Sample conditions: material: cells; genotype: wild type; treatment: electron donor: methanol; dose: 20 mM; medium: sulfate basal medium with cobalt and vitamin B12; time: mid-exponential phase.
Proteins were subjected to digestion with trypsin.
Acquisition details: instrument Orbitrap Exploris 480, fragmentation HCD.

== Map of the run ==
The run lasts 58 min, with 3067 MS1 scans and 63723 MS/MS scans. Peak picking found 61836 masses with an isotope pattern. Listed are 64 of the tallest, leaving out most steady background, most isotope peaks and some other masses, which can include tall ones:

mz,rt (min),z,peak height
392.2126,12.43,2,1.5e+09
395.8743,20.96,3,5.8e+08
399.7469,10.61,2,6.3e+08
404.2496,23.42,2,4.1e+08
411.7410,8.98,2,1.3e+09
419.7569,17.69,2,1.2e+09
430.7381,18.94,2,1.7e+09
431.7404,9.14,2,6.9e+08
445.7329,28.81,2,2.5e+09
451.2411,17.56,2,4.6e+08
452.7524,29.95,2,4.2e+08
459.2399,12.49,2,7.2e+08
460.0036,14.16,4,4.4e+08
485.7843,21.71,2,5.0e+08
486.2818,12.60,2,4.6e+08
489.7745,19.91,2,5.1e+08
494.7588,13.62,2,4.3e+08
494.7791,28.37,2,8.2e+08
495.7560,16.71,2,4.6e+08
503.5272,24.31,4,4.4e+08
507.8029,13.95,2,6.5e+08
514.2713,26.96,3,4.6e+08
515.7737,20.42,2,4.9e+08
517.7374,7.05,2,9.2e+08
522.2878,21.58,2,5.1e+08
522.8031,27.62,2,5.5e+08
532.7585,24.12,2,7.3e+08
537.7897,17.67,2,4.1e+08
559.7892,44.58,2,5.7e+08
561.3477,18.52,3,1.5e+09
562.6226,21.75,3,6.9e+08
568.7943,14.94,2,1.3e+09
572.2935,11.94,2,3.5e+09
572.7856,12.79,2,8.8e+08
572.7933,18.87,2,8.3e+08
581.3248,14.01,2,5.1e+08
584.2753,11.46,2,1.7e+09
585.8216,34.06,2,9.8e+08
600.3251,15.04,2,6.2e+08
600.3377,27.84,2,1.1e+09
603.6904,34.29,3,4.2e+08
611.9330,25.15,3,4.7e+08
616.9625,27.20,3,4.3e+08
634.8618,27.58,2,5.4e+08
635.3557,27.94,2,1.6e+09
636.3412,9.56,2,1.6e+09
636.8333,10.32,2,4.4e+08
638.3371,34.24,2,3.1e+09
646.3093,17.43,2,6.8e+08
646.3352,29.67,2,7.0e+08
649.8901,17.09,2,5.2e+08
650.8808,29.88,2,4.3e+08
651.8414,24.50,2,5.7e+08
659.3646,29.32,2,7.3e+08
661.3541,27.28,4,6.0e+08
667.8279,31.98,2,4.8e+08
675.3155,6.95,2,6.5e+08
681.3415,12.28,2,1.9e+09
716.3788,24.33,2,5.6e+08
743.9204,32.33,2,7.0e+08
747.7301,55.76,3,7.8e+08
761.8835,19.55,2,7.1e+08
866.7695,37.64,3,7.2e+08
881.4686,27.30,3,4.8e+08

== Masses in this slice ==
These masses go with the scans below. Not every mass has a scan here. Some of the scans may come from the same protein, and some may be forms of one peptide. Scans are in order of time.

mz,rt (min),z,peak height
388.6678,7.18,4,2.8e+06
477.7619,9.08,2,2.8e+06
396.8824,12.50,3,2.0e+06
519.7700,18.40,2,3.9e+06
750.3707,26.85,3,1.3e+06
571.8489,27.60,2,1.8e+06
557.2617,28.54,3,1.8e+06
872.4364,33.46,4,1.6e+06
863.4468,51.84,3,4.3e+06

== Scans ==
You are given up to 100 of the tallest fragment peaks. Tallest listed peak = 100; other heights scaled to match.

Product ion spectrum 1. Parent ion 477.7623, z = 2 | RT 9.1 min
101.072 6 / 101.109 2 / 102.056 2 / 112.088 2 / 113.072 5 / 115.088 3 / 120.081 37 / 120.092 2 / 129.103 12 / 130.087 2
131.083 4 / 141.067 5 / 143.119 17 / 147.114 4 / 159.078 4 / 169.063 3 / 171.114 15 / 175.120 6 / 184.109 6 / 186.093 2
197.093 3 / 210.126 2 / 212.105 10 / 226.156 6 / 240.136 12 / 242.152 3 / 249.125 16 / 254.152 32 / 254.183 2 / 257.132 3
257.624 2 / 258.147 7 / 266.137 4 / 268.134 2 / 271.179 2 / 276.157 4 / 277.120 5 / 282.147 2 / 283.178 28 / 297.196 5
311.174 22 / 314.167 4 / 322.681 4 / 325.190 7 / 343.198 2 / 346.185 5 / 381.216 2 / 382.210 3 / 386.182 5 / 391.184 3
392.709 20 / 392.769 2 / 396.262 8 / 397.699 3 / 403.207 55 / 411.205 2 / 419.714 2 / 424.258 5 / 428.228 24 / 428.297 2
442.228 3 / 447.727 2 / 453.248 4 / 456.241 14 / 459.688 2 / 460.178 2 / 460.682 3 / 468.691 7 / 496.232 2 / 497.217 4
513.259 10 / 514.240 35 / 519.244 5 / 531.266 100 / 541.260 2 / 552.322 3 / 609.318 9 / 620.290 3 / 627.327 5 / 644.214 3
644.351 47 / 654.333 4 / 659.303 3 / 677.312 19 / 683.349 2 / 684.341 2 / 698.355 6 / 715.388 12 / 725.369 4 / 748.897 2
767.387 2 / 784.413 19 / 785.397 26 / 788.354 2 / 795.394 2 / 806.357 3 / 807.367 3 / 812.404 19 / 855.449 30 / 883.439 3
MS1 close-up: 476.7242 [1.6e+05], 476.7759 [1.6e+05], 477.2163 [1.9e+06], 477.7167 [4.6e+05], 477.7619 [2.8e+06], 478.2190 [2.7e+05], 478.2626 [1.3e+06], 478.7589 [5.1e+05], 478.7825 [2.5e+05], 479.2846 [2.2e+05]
Best candidate: no reliable match
Seems to contain ions of: FEGTGADEK [z=2] - y1 147.114, y2 276.157, b2 277.120, y3 391.184, y5 519.244, y6 620.290, y7 677.312, y8 806.357

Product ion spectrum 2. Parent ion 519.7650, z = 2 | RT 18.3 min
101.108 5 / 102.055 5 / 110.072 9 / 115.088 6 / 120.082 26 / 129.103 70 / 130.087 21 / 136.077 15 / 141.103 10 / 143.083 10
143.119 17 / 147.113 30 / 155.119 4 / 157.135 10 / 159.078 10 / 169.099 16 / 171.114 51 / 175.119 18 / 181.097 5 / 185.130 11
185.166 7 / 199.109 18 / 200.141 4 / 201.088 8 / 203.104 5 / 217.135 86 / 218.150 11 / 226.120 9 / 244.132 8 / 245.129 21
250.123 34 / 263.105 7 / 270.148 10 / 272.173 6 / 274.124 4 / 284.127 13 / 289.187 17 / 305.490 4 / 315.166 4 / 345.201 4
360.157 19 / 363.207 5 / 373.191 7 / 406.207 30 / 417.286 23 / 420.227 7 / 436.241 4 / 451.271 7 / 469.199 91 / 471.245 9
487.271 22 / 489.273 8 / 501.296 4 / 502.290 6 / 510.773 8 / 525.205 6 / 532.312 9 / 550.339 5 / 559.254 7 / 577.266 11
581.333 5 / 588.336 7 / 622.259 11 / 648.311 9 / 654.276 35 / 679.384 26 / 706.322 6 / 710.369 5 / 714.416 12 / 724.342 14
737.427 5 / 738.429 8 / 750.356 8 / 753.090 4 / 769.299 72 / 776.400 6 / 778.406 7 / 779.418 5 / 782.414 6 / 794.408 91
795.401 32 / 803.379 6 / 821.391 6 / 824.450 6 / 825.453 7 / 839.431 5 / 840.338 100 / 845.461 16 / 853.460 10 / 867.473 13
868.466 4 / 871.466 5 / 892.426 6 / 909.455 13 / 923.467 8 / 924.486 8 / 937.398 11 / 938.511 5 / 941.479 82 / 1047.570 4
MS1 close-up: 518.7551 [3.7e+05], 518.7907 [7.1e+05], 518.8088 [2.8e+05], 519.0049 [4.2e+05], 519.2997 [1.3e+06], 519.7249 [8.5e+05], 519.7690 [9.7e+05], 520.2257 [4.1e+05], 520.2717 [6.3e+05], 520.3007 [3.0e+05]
Best candidate: PFDFDKAAK
Confidence in the match: 90%
Close rivals: none in contention
Source protein: Formate dehydrogenase accessory protein FdhE (C3Y92_09230, A0A4P6HKE5, Solidesulfovibrio carbinolicus)
Fragment matches:
Imm-K: 101.108
Imm-F: 120.082
y1-H2O: 129.103
y1-NH3: 130.087
y1: 147.113
y2-H2O: 200.141
a2: 217.135
y2: 218.150
b2: 245.129
y3: 289.187
DKA internal: 315.166
b3: 360.157
y4: 417.286
y8++: 471.245
precursor-H2O++: 510.773
FDFD internal: 525.205
y5: 532.312
b5: 622.259
y6: 679.384
b6: 750.356
y7-H2O: 776.400
y7: 794.408
b7-H2O: 803.379
b7: 821.391
b8: 892.426
y8-H2O: 923.467
y8: 941.479

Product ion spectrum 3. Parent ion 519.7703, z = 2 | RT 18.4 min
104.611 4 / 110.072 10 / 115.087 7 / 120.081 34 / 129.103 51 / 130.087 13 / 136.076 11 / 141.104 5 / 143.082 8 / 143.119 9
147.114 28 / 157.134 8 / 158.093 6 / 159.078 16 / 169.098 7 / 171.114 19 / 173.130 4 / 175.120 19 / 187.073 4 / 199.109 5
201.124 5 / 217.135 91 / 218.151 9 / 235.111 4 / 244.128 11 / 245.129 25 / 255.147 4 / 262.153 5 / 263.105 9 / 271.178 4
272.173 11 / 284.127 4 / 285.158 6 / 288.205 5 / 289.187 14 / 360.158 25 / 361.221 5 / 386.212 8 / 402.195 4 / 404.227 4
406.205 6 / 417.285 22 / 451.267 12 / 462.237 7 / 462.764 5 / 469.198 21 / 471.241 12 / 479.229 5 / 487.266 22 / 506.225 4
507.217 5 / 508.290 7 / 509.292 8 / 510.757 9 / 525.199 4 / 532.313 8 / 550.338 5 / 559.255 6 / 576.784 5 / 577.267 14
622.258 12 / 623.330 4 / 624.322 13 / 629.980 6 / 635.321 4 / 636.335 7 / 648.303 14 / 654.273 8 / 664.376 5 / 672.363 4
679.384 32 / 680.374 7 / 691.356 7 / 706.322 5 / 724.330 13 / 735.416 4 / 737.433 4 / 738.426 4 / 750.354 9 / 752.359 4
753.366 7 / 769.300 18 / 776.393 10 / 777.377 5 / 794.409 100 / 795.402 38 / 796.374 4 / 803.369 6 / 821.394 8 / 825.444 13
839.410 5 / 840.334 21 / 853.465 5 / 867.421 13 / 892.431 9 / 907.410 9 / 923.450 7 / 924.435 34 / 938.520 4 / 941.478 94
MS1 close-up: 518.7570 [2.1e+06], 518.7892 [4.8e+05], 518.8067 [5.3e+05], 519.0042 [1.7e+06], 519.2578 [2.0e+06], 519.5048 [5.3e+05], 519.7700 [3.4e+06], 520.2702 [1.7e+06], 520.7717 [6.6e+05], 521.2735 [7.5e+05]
The same precursor as scan 2 and at about the same time. The peaks in common include scan 2's y2, y3, y4, y5, y6, y7, y8 and y8++.
Best candidate: PFDFDKAAK
Confidence in the match: 99%
Close rivals: none in contention
Source protein: Formate dehydrogenase accessory protein FdhE (C3Y92_09230, A0A4P6HKE5, Solidesulfovibrio carbinolicus)
Fragment matches:
AA-CO internal: 115.087
Imm-F: 120.081
y1-H2O: 129.103
y1-NH3: 130.087
AA internal: 143.082
y1: 147.114
y2-NH3: 201.124
a2: 217.135
y2: 218.151
FD-CO internal: 235.111
DK internal: 244.128
b2: 245.129
FD internal: 263.105
y3-H2O: 271.178
y3: 289.187
b3: 360.158
b7-H2O++: 402.195
y4: 417.285
y8-H2O++: 462.237
y8++: 471.241
DFDK internal: 506.225
precursor-H2O++: 510.757
FDFD internal: 525.199
y5: 532.313
b5: 622.258
y6: 679.384
b6: 750.354
y7-H2O: 776.393
y7-NH3: 777.377
y7: 794.409
b7-H2O: 803.369
b7: 821.394
b8: 892.431
y8: 941.478
Another precursor seems to contribute: LGNEDFVSR [z=2] - b2 171.114, y1 175.120, y2 262.153, b3 285.158, y3 361.221, y4 508.290, y6 752.359

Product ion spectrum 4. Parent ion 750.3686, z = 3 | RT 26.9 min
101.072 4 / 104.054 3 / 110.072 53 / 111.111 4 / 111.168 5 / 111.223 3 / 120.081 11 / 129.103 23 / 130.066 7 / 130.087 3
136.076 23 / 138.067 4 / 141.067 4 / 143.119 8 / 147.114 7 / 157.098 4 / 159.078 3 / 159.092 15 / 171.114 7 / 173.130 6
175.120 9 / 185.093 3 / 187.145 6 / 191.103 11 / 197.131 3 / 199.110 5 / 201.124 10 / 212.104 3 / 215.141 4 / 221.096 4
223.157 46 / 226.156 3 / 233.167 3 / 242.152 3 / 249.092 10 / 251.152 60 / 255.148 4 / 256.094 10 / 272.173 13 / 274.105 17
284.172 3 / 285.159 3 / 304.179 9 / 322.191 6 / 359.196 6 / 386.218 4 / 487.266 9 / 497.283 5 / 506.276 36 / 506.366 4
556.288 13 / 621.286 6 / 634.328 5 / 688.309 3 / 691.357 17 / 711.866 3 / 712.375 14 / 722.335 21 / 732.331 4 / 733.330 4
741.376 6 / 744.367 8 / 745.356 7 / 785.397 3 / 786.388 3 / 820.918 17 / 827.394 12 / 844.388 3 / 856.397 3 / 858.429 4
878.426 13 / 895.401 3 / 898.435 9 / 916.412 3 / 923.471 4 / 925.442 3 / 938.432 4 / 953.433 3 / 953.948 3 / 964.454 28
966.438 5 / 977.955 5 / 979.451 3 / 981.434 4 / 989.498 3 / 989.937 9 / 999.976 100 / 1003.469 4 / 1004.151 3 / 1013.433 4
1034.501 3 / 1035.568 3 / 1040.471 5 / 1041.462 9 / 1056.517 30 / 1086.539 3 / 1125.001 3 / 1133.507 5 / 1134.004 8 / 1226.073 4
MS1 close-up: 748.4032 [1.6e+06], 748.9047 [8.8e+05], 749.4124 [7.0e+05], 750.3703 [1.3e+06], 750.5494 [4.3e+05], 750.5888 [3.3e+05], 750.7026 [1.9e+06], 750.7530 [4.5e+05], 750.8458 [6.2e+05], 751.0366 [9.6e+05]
Best candidate: HLAGDDAFFTAYGERTPGAPR
Confidence in the match: 99%
Close rivals: none in contention
Source protein: Formate dehydrogenase accessory protein FdhE (C3Y92_09230, A0A4P6HKE5, Solidesulfovibrio carbinolicus)
Fragment matches:
Imm-H: 110.072
Imm-F: 120.081
Imm-Y: 136.076
TP-CO internal: 171.114
y1: 175.120
TP internal: 199.110
a2: 223.157
LAG internal: 242.152
b2: 251.152
y2-NH3: 255.148
y2: 272.173
b3-H2O: 304.179
b3: 322.191
y5: 497.283
y13++: 711.866
precursor-H2O+++: 744.367
y14++: 785.397
y15++: 820.918
y16++: 878.426
y9-NH3: 923.471
b17++: 925.442
b18++: 953.948
y18++: 964.454
y19++: 999.976
y20++: 1056.517
y10-NH3: 1086.539

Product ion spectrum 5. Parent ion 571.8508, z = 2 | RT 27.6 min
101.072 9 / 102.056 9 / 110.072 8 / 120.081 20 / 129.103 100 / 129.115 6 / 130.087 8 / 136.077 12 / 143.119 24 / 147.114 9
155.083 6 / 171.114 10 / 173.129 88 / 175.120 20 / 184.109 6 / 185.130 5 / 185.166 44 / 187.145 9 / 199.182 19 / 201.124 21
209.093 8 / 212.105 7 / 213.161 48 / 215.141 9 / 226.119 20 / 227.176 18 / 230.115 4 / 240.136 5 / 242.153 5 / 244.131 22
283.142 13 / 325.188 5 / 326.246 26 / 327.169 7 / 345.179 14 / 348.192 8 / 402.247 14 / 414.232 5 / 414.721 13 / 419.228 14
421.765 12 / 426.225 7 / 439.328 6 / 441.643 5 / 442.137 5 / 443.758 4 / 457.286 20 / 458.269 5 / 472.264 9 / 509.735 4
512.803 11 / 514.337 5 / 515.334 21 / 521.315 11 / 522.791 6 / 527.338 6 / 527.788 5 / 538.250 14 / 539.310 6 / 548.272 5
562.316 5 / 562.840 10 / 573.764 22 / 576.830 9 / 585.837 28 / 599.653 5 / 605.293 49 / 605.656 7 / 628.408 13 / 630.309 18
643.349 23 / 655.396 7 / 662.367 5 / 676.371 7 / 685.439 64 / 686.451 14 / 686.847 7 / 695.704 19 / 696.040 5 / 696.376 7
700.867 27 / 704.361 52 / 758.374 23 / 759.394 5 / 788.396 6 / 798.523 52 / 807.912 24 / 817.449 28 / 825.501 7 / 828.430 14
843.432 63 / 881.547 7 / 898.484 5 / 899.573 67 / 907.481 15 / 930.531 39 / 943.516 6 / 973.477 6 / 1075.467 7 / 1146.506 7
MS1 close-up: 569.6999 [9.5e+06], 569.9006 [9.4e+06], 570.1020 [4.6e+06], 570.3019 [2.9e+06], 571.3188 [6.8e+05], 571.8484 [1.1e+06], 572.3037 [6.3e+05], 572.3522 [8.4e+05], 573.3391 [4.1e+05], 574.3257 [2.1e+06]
Best candidate: LVLLVGEAGSGK
Confidence in the match: 90%
Close rivals: none in contention
Source protein: BREX-3 system P-loop-containing protein BrxF (C3Y92_05960, A0A4P6HLK3, Solidesulfovibrio carbinolicus)
Fragment matches:
Imm-E: 102.056
y1-H2O: 129.103
y1-NH3: 130.087
y1: 147.114
a2: 185.166
b2: 213.161
b3: 326.246
y4: 348.192
y5: 419.228
b4: 439.328
y6: 548.272
precursor-H2O++: 562.840
y7: 605.293
y8: 704.361
y9: 817.449
y10: 930.531
Another precursor seems to contribute: DKTLGIIGLGR [z=2] - y1 175.120, b2 244.131, b3 345.179, y4 402.247, y5 515.334, y7 685.439, y8 798.523, y9 899.573

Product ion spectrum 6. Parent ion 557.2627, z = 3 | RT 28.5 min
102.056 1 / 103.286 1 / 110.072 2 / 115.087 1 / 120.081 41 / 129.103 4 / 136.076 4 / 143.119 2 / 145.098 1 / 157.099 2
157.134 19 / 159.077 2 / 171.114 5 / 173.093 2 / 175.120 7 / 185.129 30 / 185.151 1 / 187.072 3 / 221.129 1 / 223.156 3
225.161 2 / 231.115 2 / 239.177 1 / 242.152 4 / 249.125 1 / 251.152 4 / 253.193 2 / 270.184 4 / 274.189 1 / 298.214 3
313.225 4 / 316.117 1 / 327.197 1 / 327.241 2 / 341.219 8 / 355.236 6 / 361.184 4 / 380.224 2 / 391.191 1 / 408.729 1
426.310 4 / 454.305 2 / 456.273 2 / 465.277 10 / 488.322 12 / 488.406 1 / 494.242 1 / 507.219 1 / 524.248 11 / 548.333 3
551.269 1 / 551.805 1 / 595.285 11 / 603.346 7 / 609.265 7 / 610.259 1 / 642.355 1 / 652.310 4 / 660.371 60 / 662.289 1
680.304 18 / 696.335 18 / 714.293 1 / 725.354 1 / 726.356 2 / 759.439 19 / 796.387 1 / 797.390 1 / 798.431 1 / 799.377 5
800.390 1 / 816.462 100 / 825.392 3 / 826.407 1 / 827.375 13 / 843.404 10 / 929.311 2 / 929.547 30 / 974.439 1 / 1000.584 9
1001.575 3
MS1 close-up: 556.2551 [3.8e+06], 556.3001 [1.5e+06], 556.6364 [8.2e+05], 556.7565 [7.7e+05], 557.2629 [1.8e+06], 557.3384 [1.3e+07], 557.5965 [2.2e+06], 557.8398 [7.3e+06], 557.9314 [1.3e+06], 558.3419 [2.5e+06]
Best candidate: HLAGDDAFFTAYGER
Confidence in the match: 99%
Close rivals: none in contention
Source protein: Formate dehydrogenase accessory protein FdhE (C3Y92_09230, A0A4P6HKE5, Solidesulfovibrio carbinolicus)
Fragment matches:
Imm-E: 102.056
Imm-H: 110.072
Imm-F: 120.081
Imm-Y: 136.076
y1: 175.120
a2: 223.156
LAG internal: 242.152
b2: 251.152
y3: 361.184
b5: 494.242
y4-NH3: 507.219
y4: 524.248
y5: 595.285
b6: 609.265
a7: 652.310
b7-H2O: 662.289
b7: 680.304
y6: 696.335
a8: 799.377
y7-H2O: 825.392
b8: 827.375
y7: 843.404
b9: 974.439
Another precursor seems to contribute: LAIGVGDTLVR [z=2] - b2 185.129, y2 274.189, b3 298.214, b4 355.236, b5 454.305, y4 488.322, y5 603.346, y6 660.371, y7 759.439, y8 816.462, y9 929.547, y10 1000.584

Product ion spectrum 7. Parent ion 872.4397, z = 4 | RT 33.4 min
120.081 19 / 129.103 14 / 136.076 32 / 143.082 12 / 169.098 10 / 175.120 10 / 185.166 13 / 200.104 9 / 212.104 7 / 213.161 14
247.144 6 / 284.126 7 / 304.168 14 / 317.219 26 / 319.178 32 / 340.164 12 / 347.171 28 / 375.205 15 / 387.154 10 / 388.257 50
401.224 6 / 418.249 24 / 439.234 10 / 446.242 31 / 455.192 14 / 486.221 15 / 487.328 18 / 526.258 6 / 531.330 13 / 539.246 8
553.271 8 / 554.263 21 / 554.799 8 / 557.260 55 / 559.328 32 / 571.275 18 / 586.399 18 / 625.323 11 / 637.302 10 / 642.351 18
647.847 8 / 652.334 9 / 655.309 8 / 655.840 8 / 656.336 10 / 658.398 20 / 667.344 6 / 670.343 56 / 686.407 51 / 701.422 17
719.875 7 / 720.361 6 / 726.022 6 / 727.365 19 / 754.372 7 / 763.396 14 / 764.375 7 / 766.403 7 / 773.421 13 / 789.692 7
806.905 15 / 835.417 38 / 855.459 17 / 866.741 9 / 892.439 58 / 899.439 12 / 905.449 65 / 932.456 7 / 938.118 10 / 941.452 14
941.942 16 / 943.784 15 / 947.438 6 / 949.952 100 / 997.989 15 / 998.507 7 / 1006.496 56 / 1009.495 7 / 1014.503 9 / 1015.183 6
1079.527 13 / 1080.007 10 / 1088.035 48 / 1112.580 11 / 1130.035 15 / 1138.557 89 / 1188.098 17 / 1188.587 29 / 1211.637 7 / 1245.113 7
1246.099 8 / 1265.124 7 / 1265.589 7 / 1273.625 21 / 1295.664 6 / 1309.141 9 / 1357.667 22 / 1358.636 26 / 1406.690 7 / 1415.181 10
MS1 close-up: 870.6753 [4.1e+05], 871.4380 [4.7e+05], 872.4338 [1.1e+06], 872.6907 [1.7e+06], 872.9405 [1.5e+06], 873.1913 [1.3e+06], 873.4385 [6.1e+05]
Best candidate: AAGFVLVDPAGNVTYLDNGSSQAMAHGAGLEAARR
Confidence in the match: 99%
Close rivals: none in contention
Source protein: Dinitrogenase iron-molybdenum cofactor biosynthesis protein (C3Y92_04255, A0A4P6HJ72, Solidesulfovibrio carbinolicus)
Fragment matches:
Imm-F: 120.081
Imm-Y: 136.076
b2: 143.082
PA internal: 169.098
y1: 175.120
VL-CO internal: 185.166
b3: 200.104
VL internal: 213.161
FV internal: 247.144
DPA internal: 284.126
GFV internal: 304.168
a4: 319.178
PAGN internal: 340.164
b4: 347.171
AGFV internal: 375.205
a5: 418.249
PAGNV internal: 439.234
b5: 446.242
a6: 531.330
y11++: 554.799
b6: 559.328
y13++: 655.840
y13++ iso1: 656.336
b7: 658.398
y14++: 719.875
y15++: 763.396
b8: 773.421
y16++: 806.905
y17++: 835.417
y18++: 892.439
y27+++: 905.449
y19-NH3++: 941.452
y28+++: 943.784
y19++: 949.952
y20-NH3++: 997.989
y20++: 1006.496
y30+++: 1014.503
y21-NH3++: 1079.527
y21++: 1088.035
b12: 1112.580
y22-NH3++: 1130.035
y22++: 1138.557
y23++: 1188.098
b13: 1211.637
y24++: 1245.113
y25-NH3++: 1265.124
y25++: 1273.625
b14-NH3: 1295.664
y26++: 1309.141
y27++: 1357.667
y28++: 1415.181

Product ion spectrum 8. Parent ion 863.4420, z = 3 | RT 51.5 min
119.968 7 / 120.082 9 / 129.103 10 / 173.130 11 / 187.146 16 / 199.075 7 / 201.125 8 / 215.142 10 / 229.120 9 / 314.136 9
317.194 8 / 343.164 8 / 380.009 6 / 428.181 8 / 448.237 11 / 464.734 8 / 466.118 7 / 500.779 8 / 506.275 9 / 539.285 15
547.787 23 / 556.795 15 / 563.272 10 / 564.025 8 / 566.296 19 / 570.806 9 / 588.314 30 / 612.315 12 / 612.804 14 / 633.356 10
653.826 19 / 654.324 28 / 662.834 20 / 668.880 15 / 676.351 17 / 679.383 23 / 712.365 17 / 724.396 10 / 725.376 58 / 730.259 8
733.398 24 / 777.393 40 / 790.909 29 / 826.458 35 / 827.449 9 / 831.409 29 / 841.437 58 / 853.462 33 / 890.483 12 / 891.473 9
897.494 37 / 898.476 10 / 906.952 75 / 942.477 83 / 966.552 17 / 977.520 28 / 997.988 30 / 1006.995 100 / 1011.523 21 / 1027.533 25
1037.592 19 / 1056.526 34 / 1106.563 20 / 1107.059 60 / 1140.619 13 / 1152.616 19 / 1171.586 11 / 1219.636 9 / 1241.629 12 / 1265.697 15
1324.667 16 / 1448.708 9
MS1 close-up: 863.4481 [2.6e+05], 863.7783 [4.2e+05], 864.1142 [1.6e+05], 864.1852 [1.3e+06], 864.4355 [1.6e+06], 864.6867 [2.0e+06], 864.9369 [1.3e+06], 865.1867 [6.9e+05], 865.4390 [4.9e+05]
Best candidate: EFDRPSVPVLNDLESLTLDMAAR
Confidence in the match: 99%
Close rivals: none in contention
Source protein: Formate dehydrogenase accessory protein FdhE (C3Y92_09230, A0A4P6HKE5, Solidesulfovibrio carbinolicus)
Fragment matches:
Imm-F: 120.082
y3: 317.194
y4: 448.237
b8++: 464.734
y5: 563.272
b10++: 570.806
y6: 676.351
y7: 777.393
b7: 831.409
y8: 890.483
y9: 977.520
b9: 1027.533
y10: 1106.563
b10: 1140.619
y11: 1219.636
y13: 1448.708
Another precursor seems to contribute: TIVHDLFANTETVEAMTDEALDALKHGEVQR [z=4] - b2 215.142, b5 566.296, y5 588.314, b6 679.383, y6 725.376, b7 826.458, b8 897.494, y8 966.552, y9 1037.592, y10 1152.616, b11 1241.629

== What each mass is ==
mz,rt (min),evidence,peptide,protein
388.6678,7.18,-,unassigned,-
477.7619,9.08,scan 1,unassigned,-
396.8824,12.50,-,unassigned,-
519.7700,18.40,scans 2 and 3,PFDFDKAAK,Formate dehydrogenase accessory protein FdhE (A0A4P6HKE5)
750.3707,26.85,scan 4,HLAGDDAFFTAYGERTPGAPR,Formate dehydrogenase accessory protein FdhE (A0A4P6HKE5)
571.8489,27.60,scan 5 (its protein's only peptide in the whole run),LVLLVGEAGSGK,BREX-3 system P-loop-containing protein BrxF (A0A4P6HLK3) (rests on one peptide)
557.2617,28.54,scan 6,HLAGDDAFFTAYGER,Formate dehydrogenase accessory protein FdhE (A0A4P6HKE5)
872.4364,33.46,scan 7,AAGFVLVDPAGNVTYLDNGSSQAMAHGAGLEAARR,Dinitrogenase iron-molybdenum cofactor biosynthesis protein (A0A4P6HJ72)
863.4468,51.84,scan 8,EFDRPSVPVLNDLESLTLDMAAR,Formate dehydrogenase accessory protein FdhE (A0A4P6HKE5)

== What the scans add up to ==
- Scans 2, 3, 4, 6 and 8: 4 peptides of Formate dehydrogenase accessory protein FdhE (C3Y92_09230, A0A4P6HKE5, Solidesulfovibrio carbinolicus). These scans cover residues 2-10, 124-144 and 258-280 of its 294 residues.